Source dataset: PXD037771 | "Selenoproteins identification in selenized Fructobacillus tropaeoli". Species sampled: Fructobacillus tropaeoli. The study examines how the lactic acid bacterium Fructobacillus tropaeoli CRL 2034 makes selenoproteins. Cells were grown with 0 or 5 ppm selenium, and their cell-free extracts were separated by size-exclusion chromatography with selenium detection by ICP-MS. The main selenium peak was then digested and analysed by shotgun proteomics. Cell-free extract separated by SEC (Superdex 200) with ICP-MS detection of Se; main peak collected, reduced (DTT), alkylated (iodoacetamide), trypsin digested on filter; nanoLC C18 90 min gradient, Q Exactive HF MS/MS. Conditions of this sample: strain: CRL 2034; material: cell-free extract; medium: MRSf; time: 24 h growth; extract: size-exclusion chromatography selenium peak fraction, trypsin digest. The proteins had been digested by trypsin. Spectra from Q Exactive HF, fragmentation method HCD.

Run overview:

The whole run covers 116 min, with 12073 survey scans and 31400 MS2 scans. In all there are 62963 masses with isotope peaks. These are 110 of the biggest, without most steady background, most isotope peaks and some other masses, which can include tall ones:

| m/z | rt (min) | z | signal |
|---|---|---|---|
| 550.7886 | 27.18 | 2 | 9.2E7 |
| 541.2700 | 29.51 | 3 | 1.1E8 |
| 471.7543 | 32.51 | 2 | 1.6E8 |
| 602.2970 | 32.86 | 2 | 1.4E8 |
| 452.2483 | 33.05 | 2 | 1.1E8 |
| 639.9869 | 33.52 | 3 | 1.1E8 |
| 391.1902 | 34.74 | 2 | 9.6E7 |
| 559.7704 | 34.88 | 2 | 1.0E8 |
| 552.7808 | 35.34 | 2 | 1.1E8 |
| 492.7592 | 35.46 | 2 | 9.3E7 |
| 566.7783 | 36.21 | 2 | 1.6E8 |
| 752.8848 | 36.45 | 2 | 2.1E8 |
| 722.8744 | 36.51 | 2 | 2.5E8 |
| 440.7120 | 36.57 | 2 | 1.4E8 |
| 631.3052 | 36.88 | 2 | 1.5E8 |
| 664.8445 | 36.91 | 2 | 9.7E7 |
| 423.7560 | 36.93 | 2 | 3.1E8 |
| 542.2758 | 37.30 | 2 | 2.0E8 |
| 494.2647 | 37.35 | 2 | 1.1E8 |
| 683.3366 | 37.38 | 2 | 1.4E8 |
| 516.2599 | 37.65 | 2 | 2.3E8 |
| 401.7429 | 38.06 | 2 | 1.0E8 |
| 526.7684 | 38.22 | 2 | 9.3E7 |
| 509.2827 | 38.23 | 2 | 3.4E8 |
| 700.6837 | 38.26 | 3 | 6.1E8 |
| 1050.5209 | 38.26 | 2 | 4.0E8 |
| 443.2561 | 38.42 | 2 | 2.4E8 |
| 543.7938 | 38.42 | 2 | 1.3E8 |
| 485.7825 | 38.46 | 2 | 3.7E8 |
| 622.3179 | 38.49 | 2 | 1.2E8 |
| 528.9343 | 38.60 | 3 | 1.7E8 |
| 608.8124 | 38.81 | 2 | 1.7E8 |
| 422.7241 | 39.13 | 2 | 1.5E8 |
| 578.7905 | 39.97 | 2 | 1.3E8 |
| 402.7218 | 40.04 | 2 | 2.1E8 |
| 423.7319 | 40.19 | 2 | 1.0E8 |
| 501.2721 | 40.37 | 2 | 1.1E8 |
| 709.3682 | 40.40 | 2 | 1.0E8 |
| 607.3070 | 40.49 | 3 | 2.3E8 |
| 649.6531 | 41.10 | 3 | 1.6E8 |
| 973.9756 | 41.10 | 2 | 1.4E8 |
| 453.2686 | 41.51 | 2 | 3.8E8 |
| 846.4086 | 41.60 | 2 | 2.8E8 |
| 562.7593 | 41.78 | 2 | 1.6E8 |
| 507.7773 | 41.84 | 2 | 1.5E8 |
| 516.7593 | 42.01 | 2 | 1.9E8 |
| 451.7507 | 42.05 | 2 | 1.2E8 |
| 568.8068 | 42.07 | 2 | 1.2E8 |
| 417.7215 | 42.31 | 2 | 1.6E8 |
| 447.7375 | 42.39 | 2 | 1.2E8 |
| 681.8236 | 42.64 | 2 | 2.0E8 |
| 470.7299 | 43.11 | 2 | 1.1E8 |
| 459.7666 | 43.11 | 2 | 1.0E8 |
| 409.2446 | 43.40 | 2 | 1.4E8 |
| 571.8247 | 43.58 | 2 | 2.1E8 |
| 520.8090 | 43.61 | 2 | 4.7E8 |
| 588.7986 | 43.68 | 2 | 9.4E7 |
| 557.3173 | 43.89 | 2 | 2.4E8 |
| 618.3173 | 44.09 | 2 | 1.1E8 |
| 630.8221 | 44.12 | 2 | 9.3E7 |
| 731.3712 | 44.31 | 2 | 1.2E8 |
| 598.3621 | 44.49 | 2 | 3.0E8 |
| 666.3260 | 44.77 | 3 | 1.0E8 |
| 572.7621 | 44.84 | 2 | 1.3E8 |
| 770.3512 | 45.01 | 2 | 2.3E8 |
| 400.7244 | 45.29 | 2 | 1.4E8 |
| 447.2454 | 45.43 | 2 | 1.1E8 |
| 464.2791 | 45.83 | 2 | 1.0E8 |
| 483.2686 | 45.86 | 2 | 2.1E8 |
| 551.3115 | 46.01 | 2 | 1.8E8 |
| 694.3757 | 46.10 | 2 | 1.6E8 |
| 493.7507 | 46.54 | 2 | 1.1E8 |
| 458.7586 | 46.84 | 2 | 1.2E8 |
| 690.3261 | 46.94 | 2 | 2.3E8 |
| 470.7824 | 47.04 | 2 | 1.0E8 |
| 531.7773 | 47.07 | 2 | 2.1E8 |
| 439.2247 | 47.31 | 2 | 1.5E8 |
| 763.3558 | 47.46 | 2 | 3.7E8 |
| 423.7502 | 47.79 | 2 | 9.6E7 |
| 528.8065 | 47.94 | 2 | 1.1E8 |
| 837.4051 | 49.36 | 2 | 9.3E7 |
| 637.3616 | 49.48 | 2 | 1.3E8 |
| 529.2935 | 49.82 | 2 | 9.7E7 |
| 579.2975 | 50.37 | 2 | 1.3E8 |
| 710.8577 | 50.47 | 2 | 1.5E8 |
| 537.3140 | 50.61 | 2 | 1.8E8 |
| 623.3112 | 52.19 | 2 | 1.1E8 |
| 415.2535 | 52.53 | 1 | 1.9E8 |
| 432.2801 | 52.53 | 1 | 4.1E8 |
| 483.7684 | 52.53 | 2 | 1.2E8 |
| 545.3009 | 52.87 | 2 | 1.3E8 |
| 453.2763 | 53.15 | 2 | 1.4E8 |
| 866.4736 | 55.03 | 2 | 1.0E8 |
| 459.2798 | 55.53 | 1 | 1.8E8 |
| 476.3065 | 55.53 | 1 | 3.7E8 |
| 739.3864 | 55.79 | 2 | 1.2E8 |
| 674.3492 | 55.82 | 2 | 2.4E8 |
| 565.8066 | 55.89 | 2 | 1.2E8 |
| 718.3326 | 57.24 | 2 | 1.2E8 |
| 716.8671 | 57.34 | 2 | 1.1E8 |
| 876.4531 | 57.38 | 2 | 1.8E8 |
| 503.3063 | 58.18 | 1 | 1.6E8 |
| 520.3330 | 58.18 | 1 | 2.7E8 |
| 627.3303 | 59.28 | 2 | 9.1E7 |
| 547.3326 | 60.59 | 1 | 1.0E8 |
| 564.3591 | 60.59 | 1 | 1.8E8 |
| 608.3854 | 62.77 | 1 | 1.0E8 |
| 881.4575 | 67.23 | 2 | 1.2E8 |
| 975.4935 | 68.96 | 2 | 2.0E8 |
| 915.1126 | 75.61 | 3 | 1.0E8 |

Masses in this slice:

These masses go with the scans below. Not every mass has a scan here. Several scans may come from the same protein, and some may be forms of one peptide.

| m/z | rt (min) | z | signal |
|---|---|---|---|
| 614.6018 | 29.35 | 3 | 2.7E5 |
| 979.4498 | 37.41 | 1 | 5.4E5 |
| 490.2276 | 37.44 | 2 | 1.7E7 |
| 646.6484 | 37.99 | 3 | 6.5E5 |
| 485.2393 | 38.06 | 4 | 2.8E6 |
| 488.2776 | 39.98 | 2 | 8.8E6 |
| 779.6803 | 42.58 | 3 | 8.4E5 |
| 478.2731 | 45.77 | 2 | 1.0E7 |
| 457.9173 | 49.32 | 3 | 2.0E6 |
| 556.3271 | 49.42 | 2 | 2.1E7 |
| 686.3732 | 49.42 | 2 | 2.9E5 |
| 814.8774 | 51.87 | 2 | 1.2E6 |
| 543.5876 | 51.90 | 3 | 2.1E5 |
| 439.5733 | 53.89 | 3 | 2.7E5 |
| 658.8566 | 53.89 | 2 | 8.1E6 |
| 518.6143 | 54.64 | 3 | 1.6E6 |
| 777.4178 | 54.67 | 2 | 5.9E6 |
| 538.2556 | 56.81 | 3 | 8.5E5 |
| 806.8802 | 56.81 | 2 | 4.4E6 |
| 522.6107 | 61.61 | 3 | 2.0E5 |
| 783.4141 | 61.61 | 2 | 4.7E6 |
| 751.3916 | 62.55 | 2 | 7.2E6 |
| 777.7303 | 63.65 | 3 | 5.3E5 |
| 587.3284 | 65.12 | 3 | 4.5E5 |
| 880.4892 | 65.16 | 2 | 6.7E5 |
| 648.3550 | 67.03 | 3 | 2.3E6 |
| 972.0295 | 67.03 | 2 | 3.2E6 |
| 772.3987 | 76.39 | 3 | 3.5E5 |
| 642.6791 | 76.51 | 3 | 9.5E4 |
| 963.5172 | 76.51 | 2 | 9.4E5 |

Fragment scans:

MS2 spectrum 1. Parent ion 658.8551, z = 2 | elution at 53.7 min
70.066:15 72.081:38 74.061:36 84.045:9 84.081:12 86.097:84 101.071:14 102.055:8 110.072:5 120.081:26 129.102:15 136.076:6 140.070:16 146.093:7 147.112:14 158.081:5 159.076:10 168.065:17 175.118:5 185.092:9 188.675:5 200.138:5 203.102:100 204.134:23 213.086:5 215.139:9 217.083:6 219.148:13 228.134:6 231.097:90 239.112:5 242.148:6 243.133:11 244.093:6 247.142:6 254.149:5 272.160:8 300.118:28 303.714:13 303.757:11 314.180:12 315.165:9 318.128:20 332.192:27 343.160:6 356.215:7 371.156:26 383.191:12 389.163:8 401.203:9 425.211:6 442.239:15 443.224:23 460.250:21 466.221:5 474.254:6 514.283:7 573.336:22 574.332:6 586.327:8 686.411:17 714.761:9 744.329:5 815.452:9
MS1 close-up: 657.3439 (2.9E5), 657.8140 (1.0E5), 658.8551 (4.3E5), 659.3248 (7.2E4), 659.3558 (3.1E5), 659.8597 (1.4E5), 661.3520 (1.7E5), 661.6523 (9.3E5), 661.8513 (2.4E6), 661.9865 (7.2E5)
Shortlist:
  TESALELIQQGK (99%)
Assigned peaks:
74.061  a1
84.045  Imm-E-18
84.081  Imm-K-17
86.097  Imm-L/I
101.071  Imm-Q
102.055  Imm-E
129.102  y1-18
147.112  y1
159.076  internal SA
203.102  a2
204.134  y2
213.086  b2-18
215.139  internal LE-28
217.083  internal ES
231.097  b2
242.148  internal IQ
243.133  internal LE
254.149  internal SAL-18
272.160  internal SAL
300.118  b3-18
314.180  y3-18
315.165  y3-17
318.128  b3
332.192  y3
356.215  internal LEL
371.156  b4-18
389.163  b4
401.203  internal ESAL
442.239  y4-18
443.224  y4-17
460.250  y4
573.336  y5
686.411  y6
815.452  y7

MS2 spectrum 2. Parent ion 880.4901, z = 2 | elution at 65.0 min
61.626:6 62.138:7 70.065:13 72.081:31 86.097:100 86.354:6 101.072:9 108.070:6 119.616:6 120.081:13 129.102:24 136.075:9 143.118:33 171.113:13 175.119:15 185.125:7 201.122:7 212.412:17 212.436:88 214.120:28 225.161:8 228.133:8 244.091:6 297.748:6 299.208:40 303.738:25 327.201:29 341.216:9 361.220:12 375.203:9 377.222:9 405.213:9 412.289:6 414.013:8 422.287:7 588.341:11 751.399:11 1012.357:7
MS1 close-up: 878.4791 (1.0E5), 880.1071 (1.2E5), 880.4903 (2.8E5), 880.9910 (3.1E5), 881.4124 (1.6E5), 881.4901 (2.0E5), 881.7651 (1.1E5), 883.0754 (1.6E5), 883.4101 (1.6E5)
Shortlist:
  GVGIIDVQQVYGAVSVR (90%)
Assigned peaks:
72.081  Imm-V
86.097  Imm-L/I
101.072  Imm-Q
129.102  a2
136.075  Imm-Y
143.118  internal GI-28
171.113  internal GI
175.119  y1
214.120  b3
228.133  internal VQ
299.208  a4
327.201  b4
361.220  y3
588.341  y6
751.399  y7

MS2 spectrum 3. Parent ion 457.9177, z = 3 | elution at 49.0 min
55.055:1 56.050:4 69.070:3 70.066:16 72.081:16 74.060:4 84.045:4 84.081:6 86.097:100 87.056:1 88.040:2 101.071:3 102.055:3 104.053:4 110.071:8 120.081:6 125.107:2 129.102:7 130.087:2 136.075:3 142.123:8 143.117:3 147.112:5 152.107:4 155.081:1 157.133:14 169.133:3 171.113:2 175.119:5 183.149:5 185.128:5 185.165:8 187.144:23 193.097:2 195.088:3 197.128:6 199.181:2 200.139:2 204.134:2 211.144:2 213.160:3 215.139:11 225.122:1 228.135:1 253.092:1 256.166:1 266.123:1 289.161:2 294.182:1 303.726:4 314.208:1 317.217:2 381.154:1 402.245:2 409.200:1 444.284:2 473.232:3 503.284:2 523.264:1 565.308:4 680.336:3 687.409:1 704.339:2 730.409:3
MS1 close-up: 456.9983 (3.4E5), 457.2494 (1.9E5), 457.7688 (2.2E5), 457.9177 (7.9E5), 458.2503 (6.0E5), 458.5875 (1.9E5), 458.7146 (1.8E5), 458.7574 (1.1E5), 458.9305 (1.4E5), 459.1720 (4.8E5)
Shortlist:
  LTIVAGHDYLNR (99%)
Assigned peaks:
72.081  Imm-V
74.060  Imm-T
86.097  Imm-L/I
87.056  Imm-N
88.040  Imm-D
110.071  Imm-H
136.075  Imm-Y
143.117  internal VA-28
171.113  internal VA
175.119  y1
185.165  internal IV-28
187.144  a2
195.088  internal GH
197.128  b2-18
200.139  internal LN-28
213.160  internal IV
215.139  b2
228.135  internal LN
253.092  internal HD
266.123  internal AGH
289.161  y2
314.208  internal TIV
381.154  internal AGHD
402.245  y3
409.200  y6^2
473.232  y8^2
565.308  y4
680.336  y5

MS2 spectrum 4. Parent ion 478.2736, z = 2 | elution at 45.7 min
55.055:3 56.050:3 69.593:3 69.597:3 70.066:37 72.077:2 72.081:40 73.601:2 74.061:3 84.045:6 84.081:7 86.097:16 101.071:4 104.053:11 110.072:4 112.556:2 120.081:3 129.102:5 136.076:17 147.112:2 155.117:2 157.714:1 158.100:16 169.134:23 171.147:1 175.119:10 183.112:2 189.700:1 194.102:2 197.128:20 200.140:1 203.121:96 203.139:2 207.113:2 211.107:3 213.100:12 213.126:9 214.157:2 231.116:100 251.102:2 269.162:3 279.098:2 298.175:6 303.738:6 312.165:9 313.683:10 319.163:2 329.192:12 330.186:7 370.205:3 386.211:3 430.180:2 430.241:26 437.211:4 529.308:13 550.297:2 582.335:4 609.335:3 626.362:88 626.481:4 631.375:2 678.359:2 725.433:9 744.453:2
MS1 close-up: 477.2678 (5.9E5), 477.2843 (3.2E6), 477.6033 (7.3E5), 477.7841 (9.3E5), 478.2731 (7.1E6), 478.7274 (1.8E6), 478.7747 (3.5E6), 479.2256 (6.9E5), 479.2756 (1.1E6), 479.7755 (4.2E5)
Shortlist:
  MVVPVTPGR (99%)
Assigned peaks:
70.066  Imm-P
72.081  Imm-V
74.061  Imm-T
104.053  Imm-M
169.134  internal VP-28
175.119  y1
197.128  internal VP
203.121  a2
207.113  y4-17^2
231.116  b2
298.175  internal PVT
312.165  y3-17
313.683  y6^2
329.192  y3
330.186  b3
430.241  y4
529.308  y5
609.335  b6-18
626.362  y6
725.433  y7

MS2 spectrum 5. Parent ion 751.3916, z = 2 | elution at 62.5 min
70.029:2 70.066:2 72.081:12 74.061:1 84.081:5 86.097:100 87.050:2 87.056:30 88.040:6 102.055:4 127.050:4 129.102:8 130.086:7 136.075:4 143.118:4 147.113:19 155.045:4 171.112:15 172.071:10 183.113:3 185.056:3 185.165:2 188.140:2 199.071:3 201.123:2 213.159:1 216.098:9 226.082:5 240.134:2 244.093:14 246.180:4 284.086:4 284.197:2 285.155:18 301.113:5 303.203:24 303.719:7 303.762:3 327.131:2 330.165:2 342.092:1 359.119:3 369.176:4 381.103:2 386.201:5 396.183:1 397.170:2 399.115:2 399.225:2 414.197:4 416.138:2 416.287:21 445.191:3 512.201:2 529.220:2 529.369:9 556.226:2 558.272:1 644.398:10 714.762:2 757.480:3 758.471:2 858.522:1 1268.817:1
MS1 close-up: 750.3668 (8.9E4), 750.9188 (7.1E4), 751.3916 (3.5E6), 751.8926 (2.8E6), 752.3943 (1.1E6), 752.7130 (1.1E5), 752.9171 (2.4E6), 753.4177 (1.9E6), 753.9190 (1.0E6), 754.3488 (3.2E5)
Shortlist:
  LGNEDDTLDILGVK (99%)
Assigned peaks:
72.081  Imm-V
74.061  Imm-T
84.081  Imm-K-17
86.097  Imm-L/I
87.056  Imm-N
88.040  Imm-D
102.055  Imm-E
129.102  y1-18
130.086  y1-17
143.118  a2
147.113  y1
171.112  b2
172.071  internal GN
216.098  internal NE-28
226.082  internal NE-18
244.093  internal NE
246.180  y2
284.197  internal ILG
285.155  b3
301.113  internal GNE
303.203  y3
330.165  internal DTL
359.119  internal NED
386.201  a4
396.183  b4-18
397.170  b4-17
399.225  internal DILG
414.197  b4
416.138  internal GNED
416.287  y4
445.191  internal DDTL
512.201  b5-17
529.220  b5
529.369  y5
644.398  y6
757.480  y7
858.522  y8

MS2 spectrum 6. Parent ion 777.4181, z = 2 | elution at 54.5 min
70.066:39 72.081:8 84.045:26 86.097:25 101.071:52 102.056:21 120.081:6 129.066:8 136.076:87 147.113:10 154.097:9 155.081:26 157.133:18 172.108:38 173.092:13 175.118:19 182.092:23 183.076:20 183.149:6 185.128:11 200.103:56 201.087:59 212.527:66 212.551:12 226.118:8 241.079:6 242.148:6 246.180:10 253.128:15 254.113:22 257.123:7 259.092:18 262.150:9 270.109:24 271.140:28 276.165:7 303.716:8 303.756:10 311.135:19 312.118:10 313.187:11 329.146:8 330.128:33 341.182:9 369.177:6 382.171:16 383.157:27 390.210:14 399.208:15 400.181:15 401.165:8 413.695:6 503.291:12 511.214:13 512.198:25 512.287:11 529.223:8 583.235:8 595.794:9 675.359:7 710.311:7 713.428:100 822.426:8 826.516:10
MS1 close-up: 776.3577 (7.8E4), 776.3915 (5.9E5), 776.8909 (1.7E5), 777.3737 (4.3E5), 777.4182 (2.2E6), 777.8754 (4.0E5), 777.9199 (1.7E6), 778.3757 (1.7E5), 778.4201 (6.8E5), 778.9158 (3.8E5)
Shortlist:
  QAAEEAQIPILNTR (99%)
Assigned peaks:
70.066  Imm-P
84.045  Imm-E-18
86.097  Imm-L/I
101.071  a1
102.056  Imm-E
172.108  a2
173.092  internal AE-28
175.118  y1
182.092  b2-18
183.076  b2-17
200.103  b2
201.087  internal AE
241.079  internal EE-18
242.148  internal QI
253.128  b3-18
254.113  b3-17
259.092  internal EE
271.140  b3
276.165  y2
311.135  internal EAQ-18
312.118  internal AEE-18
313.187  internal AQI
329.146  internal EAQ
330.128  internal AEE
382.171  b4-18
383.157  b4-17
390.210  y3
400.181  b4
401.165  internal AAEE
503.291  y4
511.214  b5-18
512.198  b5-17
529.223  b5
583.235  b6-17
710.311  b7-18
713.428  y6
826.516  y7

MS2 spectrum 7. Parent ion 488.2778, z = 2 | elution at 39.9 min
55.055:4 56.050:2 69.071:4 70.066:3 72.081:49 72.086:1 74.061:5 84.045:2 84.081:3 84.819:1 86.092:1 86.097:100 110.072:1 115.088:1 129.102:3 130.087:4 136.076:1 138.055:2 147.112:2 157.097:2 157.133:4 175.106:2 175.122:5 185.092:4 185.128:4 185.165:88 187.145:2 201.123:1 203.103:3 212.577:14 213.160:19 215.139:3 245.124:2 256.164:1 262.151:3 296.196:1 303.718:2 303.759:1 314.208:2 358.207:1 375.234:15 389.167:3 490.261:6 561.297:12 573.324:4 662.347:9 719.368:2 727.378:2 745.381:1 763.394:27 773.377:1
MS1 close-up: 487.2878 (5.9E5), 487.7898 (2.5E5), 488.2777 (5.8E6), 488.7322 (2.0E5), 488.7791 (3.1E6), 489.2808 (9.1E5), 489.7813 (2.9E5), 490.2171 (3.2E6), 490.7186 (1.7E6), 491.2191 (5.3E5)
Shortlist:
  VITTADISR (99%)
Assigned peaks:
72.081  Imm-V
74.061  Imm-T
86.097  Imm-L/I
175.106  internal TT-28
175.122  y1
185.092  internal TT-18
185.165  a2
187.145  internal IT-28
201.123  internal IS
203.103  internal TT
213.160  b2
215.139  internal IT
245.124  y2-17
262.151  y2
296.196  b3-18
314.208  b3
358.207  y3-17
375.234  y3
389.167  internal TTAD
490.261  y4
561.297  y5
662.347  y6
745.381  y7-18
763.394  y7

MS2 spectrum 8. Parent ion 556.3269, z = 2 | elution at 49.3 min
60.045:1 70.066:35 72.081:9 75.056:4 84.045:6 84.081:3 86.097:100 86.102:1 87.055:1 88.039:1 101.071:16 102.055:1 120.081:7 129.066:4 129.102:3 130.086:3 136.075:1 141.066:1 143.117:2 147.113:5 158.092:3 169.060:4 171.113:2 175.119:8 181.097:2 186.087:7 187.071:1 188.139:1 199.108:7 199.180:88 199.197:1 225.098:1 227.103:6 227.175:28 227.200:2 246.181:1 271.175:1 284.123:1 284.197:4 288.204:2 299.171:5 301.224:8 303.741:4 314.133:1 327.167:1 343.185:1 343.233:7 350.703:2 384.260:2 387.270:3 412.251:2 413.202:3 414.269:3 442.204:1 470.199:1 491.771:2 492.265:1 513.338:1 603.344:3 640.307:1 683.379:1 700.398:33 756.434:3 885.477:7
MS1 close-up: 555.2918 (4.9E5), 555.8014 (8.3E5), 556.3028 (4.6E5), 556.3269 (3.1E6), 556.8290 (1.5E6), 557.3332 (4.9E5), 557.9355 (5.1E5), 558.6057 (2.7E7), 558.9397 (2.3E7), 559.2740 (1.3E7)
Shortlist:
  LIGQPSEVLR (99%)
Assigned peaks:
60.045  Imm-S
70.066  Imm-P
72.081  Imm-V
84.045  Imm-E-18
86.097  Imm-L/I
101.071  Imm-Q
102.055  Imm-E
143.117  internal IG-28
158.092  y1-17
171.113  internal IG
175.119  y1
186.087  internal GQ
199.180  a2
227.175  b2
271.175  y2-17
284.197  b3
288.204  y2
299.171  internal IGQ
314.133  internal PSE
350.703  y6^2
384.260  a4
387.270  y3
412.251  b4
413.202  internal PSEV
603.344  y5
700.398  y6
885.477  y8
Likely also present: GAPEGWVAPVK (2+), giving b2 129.066, y1 147.113, y2 246.181, y3 343.233, y4 414.269, y5 513.338, y7 756.434

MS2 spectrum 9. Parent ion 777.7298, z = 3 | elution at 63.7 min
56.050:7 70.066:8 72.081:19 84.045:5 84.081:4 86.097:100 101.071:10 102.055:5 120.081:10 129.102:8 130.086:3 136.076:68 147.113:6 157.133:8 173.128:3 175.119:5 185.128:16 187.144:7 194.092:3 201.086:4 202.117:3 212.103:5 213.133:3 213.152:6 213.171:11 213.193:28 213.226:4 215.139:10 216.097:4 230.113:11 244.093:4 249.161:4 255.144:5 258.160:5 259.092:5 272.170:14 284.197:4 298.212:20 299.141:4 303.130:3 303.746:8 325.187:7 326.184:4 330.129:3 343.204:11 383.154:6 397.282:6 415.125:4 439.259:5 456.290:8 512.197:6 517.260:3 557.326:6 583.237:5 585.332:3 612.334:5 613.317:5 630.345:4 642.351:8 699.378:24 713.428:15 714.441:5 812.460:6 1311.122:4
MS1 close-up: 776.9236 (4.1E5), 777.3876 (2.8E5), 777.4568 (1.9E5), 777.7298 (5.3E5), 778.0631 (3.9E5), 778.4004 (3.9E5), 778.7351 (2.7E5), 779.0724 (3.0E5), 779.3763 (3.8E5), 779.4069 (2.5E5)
Shortlist:
  LTSSQILSNM(ox)TYYLGGELAPR picked at isotope +1 (99%)
Assigned peaks:
70.066  Imm-P
84.045  Imm-E-18
86.097  Imm-L/I
101.071  Imm-Q
102.055  Imm-E
136.076  Imm-Y
157.133  internal LA-28
175.119  y1
185.128  internal LA
187.144  a2
215.139  b2
216.097  internal SQ
244.093  internal GGE
255.144  y2-17
272.170  y2
303.130  internal SSQ
326.184  y3-17
343.204  y3
439.259  y4-17
456.290  y4
517.260  b5
585.332  y5
612.334  b6-18
613.317  b6-17
630.345  b6
642.351  y6
699.378  y7
812.460  y8

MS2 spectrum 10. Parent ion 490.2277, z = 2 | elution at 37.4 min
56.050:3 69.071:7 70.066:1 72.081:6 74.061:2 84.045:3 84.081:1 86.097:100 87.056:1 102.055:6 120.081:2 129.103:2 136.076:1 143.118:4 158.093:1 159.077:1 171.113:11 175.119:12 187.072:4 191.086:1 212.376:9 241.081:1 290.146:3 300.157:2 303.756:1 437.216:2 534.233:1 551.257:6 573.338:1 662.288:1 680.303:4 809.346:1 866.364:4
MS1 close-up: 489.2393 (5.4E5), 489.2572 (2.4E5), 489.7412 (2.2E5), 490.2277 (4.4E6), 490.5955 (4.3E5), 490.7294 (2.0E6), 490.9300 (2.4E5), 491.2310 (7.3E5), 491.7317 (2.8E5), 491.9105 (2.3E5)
Shortlist:
  IGEENFDR (99%)
Assigned peaks:
84.045  Imm-E-18
86.097  Imm-L/I
87.056  Imm-N
102.055  Imm-E
120.081  Imm-F
143.118  a2
158.093  y1-17
159.077  internal GE-28
171.113  b2
175.119  y1
187.072  internal GE
290.146  y2
300.157  b3
437.216  y3
534.233  y4-17
551.257  y4
662.288  y5-18
680.303  y5
809.346  y6
866.364  y7

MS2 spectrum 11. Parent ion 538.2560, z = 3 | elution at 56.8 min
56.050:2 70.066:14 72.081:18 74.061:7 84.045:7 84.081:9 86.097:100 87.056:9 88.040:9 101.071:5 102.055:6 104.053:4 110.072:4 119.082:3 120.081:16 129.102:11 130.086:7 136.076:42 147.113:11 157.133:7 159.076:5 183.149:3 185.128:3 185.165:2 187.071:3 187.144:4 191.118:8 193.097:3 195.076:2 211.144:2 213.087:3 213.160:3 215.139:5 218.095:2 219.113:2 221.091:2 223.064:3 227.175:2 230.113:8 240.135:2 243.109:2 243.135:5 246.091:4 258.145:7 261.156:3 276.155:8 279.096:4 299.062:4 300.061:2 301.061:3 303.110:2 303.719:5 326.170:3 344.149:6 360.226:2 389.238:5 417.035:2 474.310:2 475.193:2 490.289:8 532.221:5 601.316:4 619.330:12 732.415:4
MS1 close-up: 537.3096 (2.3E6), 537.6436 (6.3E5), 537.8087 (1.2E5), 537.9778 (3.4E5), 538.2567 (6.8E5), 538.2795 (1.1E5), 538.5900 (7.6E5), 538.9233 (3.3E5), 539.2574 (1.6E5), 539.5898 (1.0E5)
Shortlist:
  TQNMGYDALETLEK (99%)
Assigned peaks:
74.061  y1^2
84.045  Imm-E-18
84.081  Imm-K-17
86.097  Imm-L/I
87.056  Imm-N
88.040  Imm-D
101.071  Imm-Q
102.055  Imm-E
104.053  Imm-M
129.102  y1-18
130.086  y1-17
136.076  Imm-Y
147.113  y1
157.133  internal AL-28
159.076  internal DA-28
185.128  internal AL
187.071  internal DA
187.144  internal TL-28
193.097  internal GY-28
213.087  b2-17
215.139  internal TL
218.095  internal NM-28
221.091  internal GY
230.113  b2
243.109  internal QN
243.135  internal LE
246.091  internal NM
258.145  y2-18
276.155  y2
279.096  internal YD
303.110  internal NMG
389.238  y3
475.193  b4
490.289  y4
532.221  b5
601.316  y5-18
619.330  y5
732.415  y6

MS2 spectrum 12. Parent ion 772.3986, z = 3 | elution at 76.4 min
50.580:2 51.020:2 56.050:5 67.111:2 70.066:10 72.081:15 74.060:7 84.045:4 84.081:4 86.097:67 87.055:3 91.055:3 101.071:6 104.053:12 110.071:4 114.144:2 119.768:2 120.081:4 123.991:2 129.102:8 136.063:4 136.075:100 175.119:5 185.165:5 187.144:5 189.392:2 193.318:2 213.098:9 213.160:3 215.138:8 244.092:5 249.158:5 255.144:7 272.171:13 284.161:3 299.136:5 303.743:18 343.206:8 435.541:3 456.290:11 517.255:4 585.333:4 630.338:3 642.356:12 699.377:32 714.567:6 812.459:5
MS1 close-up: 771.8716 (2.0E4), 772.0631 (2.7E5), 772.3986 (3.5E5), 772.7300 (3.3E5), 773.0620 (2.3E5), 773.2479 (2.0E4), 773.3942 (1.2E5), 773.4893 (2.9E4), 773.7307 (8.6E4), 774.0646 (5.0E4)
Shortlist:
  LTSSQILSNMTYYLGGELAPR picked at isotope +1 (99%)
Assigned peaks:
70.066  Imm-P
74.060  Imm-T
84.045  Imm-E-18
86.097  Imm-L/I
87.055  Imm-N
101.071  Imm-Q
104.053  Imm-M
136.075  Imm-Y
175.119  y1
187.144  a2
215.138  b2
244.092  internal GGE
255.144  y2-17
272.171  y2
284.161  b3-18
343.206  y3
456.290  y4
517.255  b5
585.333  y5
630.338  b6
642.356  y6
699.377  y7
812.459  y8

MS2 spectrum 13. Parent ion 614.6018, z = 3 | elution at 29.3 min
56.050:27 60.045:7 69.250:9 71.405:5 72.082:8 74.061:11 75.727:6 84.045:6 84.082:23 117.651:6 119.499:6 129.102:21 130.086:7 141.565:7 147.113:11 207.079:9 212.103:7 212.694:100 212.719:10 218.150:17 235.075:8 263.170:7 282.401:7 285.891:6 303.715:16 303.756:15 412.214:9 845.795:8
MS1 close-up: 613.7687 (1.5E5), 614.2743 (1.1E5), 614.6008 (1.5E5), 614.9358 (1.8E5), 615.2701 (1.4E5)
Shortlist:
  M(ox)SAAM(ox)QVNEKEDEEAK (60%)
Assigned peaks:
60.045  Imm-S
72.082  Imm-V
74.061  y1^2
84.045  Imm-E-18
84.082  Imm-K-17
129.102  y1-18
130.086  y1-17
147.113  y1
207.079  a2
218.150  y2
235.075  b2

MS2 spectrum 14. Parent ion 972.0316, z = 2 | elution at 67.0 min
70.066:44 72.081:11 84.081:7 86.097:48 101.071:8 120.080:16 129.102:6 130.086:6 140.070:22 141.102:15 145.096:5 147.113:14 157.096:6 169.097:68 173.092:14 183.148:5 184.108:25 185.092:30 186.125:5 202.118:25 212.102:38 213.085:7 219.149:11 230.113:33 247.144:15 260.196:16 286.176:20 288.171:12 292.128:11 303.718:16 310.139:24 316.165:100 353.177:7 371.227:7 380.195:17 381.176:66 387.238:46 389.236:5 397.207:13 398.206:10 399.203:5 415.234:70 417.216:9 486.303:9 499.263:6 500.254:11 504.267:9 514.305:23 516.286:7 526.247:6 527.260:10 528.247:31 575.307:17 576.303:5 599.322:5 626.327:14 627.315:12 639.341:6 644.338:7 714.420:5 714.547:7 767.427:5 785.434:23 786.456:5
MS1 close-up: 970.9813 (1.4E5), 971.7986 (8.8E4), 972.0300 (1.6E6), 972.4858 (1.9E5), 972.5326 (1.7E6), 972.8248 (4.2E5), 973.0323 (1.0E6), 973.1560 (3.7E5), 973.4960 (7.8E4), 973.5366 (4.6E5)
Shortlist:
  QTPAFVVSTNLPIADELK (99%)
Assigned peaks:
70.066  Imm-P
72.081  Imm-V
84.081  Imm-K-17
86.097  Imm-L/I
101.071  a1
120.080  Imm-F
129.102  y1-18
130.086  y1-17
141.102  internal PA-28
147.113  y1
169.097  internal PA
202.118  a2
212.102  b2-18
213.085  b2-17
219.149  internal FV-28
230.113  b2
247.144  internal FV
260.196  y2
286.176  internal VVS
310.139  b3-17
316.165  internal PAF
371.227  y3-18
380.195  b4-18
381.176  b4-17
389.236  y3
397.207  internal PIAD
398.206  b4
415.234  internal PAFV
417.216  internal TPAF
504.267  y4
514.305  internal PAFVV
526.247  internal PIADE
527.260  b5-18
528.247  b5-17
575.307  y5
626.327  b6-18
627.315  b6-17
644.338  b6
767.427  y7-18
785.434  y7

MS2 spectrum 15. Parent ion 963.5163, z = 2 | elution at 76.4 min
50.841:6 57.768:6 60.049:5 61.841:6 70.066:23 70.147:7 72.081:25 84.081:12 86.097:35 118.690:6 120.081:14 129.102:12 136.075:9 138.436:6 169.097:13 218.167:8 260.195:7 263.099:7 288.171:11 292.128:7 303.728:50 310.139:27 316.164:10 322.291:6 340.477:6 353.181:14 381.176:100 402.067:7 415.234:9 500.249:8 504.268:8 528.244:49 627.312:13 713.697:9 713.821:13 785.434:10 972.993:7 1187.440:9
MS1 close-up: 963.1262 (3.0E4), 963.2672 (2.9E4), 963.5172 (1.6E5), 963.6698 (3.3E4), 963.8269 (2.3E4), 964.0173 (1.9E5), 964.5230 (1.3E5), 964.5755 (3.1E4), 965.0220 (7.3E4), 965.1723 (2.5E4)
Compared with scan 14, this peptide measures about 17.03 Da lighter. Recurring here: that scan's y2, y4 and y7. Shifted by that mass: scan 14's b4 to 381.176, b6 to 627.312.
Shortlist:
  (pyro)-QTPAFVVSTNLPIADELK (90%)
Assigned peaks:
70.066  Imm-P
72.081  Imm-V
84.081  Imm-K-17
86.097  Imm-L/I
120.081  Imm-F
129.102  y1-18
169.097  internal PA
260.195  y2
292.128  b3-18
310.139  b3
316.164  internal PAF
353.181  a4
381.176  b4
415.234  internal PAFV
500.249  a5
504.268  y4
528.244  b5
627.312  b6
785.434  y7

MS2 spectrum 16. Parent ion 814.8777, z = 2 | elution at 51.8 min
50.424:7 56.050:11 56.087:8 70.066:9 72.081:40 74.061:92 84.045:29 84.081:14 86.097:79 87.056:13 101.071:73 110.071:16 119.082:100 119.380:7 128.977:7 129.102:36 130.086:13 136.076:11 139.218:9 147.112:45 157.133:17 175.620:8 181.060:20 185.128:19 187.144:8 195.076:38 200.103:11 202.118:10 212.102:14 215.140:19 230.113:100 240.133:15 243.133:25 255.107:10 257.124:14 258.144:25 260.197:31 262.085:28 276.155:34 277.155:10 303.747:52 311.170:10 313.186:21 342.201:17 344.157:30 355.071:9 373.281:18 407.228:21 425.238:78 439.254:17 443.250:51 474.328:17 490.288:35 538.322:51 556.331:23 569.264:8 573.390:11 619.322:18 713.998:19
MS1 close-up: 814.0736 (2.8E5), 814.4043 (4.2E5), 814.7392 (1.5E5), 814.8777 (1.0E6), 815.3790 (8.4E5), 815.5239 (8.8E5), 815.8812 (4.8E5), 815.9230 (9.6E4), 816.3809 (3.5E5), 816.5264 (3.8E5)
Against scan 11, the neutral mass is about 15.99 Da heavier. Recurring here: that scan's b2, y1, y2, y4 and y5.
Shortlist:
  TQNM(ox)GYDALETLEK (90%)
Assigned peaks:
74.061  a1
84.045  Imm-E-18
84.081  Imm-K-17
86.097  Imm-L/I
87.056  Imm-N
101.071  Imm-Q
129.102  y1-18
130.086  y1-17
136.076  Imm-Y
147.112  y1
202.118  a2
212.102  b2-18
230.113  b2
258.144  y2-18
276.155  y2
344.157  b3
490.288  y4
619.322  y5

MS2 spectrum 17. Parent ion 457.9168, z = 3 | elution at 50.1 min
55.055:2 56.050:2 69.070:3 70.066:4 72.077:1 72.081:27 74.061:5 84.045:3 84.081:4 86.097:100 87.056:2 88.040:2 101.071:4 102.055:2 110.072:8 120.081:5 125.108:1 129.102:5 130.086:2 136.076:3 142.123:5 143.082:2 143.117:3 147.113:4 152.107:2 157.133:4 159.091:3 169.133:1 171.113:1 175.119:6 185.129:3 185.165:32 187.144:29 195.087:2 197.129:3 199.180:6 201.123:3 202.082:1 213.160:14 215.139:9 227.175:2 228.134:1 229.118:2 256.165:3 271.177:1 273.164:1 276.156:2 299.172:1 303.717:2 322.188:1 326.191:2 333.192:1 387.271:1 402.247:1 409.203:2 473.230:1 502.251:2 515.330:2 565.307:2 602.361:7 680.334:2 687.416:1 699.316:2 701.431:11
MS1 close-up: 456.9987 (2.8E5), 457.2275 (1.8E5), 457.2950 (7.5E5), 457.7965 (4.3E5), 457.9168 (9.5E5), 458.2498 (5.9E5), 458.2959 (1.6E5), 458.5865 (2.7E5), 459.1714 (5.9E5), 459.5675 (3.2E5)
The same precursor as scan 3. Recurring here: scan 3's b2, y1, y3, y4, y5, y6^2 and y8^2.
Shortlist:
  LTIVAGHDYLNR (99%)
Assigned peaks:
72.081  Imm-V
74.061  Imm-T
86.097  Imm-L/I
87.056  Imm-N
88.040  Imm-D
110.072  Imm-H
136.076  Imm-Y
143.117  internal VA-28
171.113  internal VA
175.119  y1
185.165  internal IV-28
187.144  a2
195.087  internal GH
197.129  b2-18
213.160  internal IV
215.139  b2
228.134  internal LN
402.247  y3
409.203  y6^2
473.230  y8^2
565.307  y4
680.334  y5

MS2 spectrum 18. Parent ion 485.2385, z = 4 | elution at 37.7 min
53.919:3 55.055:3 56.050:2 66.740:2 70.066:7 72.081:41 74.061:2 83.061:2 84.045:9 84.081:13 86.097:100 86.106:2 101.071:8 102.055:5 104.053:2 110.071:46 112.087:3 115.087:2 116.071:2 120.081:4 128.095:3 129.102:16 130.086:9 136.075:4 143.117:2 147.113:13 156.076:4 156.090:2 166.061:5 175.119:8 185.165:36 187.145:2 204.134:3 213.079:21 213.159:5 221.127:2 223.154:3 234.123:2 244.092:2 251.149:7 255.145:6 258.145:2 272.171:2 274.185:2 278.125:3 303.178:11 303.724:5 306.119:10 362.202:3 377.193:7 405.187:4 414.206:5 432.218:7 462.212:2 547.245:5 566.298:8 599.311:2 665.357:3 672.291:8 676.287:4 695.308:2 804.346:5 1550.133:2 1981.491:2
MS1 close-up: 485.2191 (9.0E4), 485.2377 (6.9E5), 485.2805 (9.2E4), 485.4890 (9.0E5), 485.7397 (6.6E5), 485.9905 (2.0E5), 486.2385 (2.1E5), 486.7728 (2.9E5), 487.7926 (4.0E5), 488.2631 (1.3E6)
Shortlist:
  LVADDRVDIHQEDEQR (90%)
Assigned peaks:
72.081  Imm-V
84.045  Imm-E-18
86.097  Imm-L/I
101.071  Imm-Q
102.055  Imm-E
110.071  Imm-H
112.087  Imm-R-17
175.119  y1
185.165  a2
213.159  b2
223.154  internal IH-28
251.149  internal IH
303.178  y2
414.206  y3-18
432.218  y3
547.245  y4
676.287  y5
804.346  y6

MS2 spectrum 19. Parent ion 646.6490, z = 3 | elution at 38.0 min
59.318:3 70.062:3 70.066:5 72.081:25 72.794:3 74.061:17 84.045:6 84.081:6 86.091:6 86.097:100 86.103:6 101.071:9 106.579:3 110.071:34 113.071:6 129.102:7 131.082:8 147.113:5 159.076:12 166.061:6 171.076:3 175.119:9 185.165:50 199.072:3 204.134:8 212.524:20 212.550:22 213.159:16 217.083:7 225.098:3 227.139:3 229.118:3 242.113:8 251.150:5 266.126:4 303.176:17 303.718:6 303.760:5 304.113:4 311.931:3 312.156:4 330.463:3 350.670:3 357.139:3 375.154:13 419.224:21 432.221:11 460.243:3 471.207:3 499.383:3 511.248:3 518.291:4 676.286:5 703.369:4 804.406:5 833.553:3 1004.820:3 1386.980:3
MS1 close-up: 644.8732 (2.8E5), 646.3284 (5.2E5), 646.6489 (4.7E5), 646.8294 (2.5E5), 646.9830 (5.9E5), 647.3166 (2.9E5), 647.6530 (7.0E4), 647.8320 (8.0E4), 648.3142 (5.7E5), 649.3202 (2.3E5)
The same neutral mass as scan 18, at another charge and at about the same time. Shared peaks include scan 18's b2, y1, y2, y3 and y5.
Shortlist:
  LVADDRVDIHQEDEQR (90%)
Assigned peaks:
72.081  Imm-V
84.045  Imm-E-18
86.097  Imm-L/I
101.071  Imm-Q
110.071  Imm-H
175.119  y1
185.165  a2
213.159  b2
229.118  internal DI
251.150  internal IH
266.126  internal HQ
303.176  y2
432.221  y3
471.207  y7^2
676.286  y5

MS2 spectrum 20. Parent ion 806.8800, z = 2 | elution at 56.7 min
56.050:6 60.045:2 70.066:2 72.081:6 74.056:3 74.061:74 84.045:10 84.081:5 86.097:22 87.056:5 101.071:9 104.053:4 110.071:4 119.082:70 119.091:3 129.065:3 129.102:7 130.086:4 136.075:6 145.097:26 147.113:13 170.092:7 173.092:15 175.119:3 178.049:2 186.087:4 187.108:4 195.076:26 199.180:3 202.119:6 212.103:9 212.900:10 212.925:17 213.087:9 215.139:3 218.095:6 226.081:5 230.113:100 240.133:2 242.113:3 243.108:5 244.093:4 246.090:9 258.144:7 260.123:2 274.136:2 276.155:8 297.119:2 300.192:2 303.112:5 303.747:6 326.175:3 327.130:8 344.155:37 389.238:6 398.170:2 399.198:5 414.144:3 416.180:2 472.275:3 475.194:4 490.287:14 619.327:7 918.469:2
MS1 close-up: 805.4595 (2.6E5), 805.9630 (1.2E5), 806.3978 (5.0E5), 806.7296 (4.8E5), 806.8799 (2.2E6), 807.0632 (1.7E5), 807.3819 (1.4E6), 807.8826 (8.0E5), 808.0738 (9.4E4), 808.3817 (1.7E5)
The same neutral mass as scan 11, in a different charge state and at about the same time. The peaks in common include that scan's b2, b4, y1, y2, y3, y4 and y5.
Shortlist:
  TQNMGYDALETLEK (99%)
Assigned peaks:
74.061  a1
84.045  Imm-E-18
84.081  Imm-K-17
86.097  Imm-L/I
87.056  Imm-N
101.071  Imm-Q
104.053  Imm-M
129.102  y1-18
130.086  y1-17
136.075  Imm-Y
147.113  y1
202.119  a2
212.103  b2-18
213.087  b2-17
215.139  internal TL
218.095  internal NM-28
230.113  b2
243.108  internal QN
246.090  internal NM
258.144  y2-18
276.155  y2
303.112  internal NMG
327.130  b3-17
344.155  b3
389.238  y3
472.275  y4-18
475.194  b4
490.287  y4
619.327  y5
918.469  y8

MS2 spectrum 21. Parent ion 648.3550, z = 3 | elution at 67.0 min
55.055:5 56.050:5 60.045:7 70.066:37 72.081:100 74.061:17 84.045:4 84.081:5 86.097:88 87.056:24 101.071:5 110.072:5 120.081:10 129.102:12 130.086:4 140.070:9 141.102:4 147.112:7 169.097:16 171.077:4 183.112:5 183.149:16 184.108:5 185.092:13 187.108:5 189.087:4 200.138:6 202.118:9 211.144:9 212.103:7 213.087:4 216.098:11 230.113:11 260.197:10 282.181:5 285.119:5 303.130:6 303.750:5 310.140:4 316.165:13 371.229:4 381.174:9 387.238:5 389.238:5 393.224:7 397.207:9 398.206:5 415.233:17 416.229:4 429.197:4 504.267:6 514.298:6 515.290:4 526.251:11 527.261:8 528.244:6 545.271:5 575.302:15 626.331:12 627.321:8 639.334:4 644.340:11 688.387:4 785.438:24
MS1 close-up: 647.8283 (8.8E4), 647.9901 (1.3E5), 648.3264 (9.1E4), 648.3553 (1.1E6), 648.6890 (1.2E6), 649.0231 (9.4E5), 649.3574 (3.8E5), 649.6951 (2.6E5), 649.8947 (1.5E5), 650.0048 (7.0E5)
Same neutral mass as scan 14, at another charge and at about the same time. Shared peaks include that scan's b4, b6, y1, y2, y3, y4, y5 and y7.
Shortlist:
  QTPAFVVSTNLPIADELK (99%)
Assigned peaks:
60.045  Imm-S
70.066  Imm-P
72.081  Imm-V
74.061  y1^2
84.045  Imm-E-18
84.081  Imm-K-17
86.097  Imm-L/I
87.056  Imm-N
101.071  a1
120.081  Imm-F
129.102  y1-18
130.086  y1-17
141.102  internal PA-28
147.112  y1
169.097  internal PA
171.077  internal ST-18
183.149  internal LP-28
187.108  internal VS
189.087  internal ST
202.118  a2
211.144  internal LP
212.103  b2-18
213.087  b2-17
216.098  internal TN
230.113  b2
260.197  y2
282.181  internal PIA
285.119  internal STN-18
303.130  internal STN
310.140  b3-17
316.165  internal PAF
371.229  y3-18
381.174  b4-17
389.238  y3
393.224  y7^2
397.207  internal PIAD
398.206  b4
415.233  internal PAFV
429.197  internal IADE
504.267  y4
514.298  internal PAFVV
526.251  internal PIADE
527.261  b5-18
528.244  b5-17
545.271  b5
575.302  y5
626.331  b6-18
639.334  internal PIADEL
644.340  b6
688.387  y6
785.438  y7

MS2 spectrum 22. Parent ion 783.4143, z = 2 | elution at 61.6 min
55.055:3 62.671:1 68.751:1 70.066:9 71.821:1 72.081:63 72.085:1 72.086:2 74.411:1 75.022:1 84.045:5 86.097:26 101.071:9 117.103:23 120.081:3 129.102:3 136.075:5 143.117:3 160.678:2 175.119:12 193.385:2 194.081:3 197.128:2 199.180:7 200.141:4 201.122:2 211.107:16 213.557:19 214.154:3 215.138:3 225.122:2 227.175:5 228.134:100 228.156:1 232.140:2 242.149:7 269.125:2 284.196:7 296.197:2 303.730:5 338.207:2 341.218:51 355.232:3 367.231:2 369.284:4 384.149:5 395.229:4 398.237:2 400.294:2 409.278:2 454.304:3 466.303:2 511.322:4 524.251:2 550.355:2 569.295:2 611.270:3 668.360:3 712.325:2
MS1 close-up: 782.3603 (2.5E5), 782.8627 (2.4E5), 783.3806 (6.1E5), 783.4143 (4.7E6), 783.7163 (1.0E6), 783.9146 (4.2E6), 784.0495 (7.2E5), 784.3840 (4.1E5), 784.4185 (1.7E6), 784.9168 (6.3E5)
Shortlist:
  VQLLGITETSFSDR (99%)
Assigned peaks:
72.081  Imm-V
84.045  Imm-E-18
86.097  Imm-L/I
101.071  Imm-Q
120.081  Imm-F
175.119  y1
197.128  internal IT-18
199.180  internal LL-28
200.141  a2
211.107  b2-17
214.154  internal QL-28
215.138  internal IT
227.175  internal LL
228.134  b2
242.149  internal QL
284.196  internal LLG
341.218  b3
355.232  internal QLL
454.304  b4
511.322  b5
524.251  y4
712.325  y6

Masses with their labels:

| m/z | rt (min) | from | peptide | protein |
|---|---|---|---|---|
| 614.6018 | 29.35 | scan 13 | M(ox)SAAM(ox)QVNEKEDEEAK (uncertain) | hprK, if the peptide is right |
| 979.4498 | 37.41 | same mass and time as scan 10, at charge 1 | IGEENFDR | hprK |
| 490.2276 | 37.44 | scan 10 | IGEENFDR | hprK |
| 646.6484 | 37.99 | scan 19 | LVADDRVDIHQEDEQR | hprK |
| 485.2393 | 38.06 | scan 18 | LVADDRVDIHQEDEQR | hprK |
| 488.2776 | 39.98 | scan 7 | VITTADISR | hprK |
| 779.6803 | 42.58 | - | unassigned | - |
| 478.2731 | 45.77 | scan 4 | MVVPVTPGR | hprK |
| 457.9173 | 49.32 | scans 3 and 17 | LTIVAGHDYLNR | hprK |
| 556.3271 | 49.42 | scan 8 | LIGQPSEVLR | hprK |
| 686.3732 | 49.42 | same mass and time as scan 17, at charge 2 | LTIVAGHDYLNR | hprK |
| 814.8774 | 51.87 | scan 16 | TQNM(ox)GYDALETLEK | hprK |
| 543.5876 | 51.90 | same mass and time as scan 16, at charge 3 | TQNM(ox)GYDALETLEK | hprK |
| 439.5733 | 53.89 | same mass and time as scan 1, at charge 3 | TESALELIQQGK | hprK |
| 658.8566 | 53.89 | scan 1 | TESALELIQQGK | hprK |
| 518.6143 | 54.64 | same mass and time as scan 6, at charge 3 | QAAEEAQIPILNTR | hprK |
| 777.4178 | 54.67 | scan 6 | QAAEEAQIPILNTR | hprK |
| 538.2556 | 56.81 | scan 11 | TQNMGYDALETLEK | hprK |
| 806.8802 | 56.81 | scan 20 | TQNMGYDALETLEK | hprK |
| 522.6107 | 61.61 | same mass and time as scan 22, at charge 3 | VQLLGITETSFSDR | hprK |
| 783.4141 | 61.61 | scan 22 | VQLLGITETSFSDR | hprK |
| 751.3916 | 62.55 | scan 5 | LGNEDDTLDILGVK | hprK |
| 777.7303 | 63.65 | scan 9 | LTSSQILSNM(ox)TYYLGGELAPR picked at isotope +1 | hprK |
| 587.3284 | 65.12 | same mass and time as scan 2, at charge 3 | GVGIIDVQQVYGAVSVR | hprK |
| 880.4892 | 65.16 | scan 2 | GVGIIDVQQVYGAVSVR | hprK |
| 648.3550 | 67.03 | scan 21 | QTPAFVVSTNLPIADELK | hprK |
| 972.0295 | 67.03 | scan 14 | QTPAFVVSTNLPIADELK | hprK |
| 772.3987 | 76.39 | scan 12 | LTSSQILSNMTYYLGGELAPR picked at isotope +1 | hprK |
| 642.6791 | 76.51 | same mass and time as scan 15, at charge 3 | (pyro)-QTPAFVVSTNLPIADELK | hprK |
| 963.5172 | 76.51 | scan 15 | (pyro)-QTPAFVVSTNLPIADELK | hprK |

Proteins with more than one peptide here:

- Scans 1, 2, 3, 4, 5, 6, 7, 8, 9, 10, 11, 12, 14, 15, 16, 17, 18, 19, 20, 21 and 22: 14 peptides of HPr kinase/phosphorylase (hprK, A0A3F3H8E9). These scans cover residues 17-37, 54-67, 84-136, 162-173, 176-201, 208-224, 240-261, 265-273 and 288-301 of its 321 residues. Scan 13 may belong here too.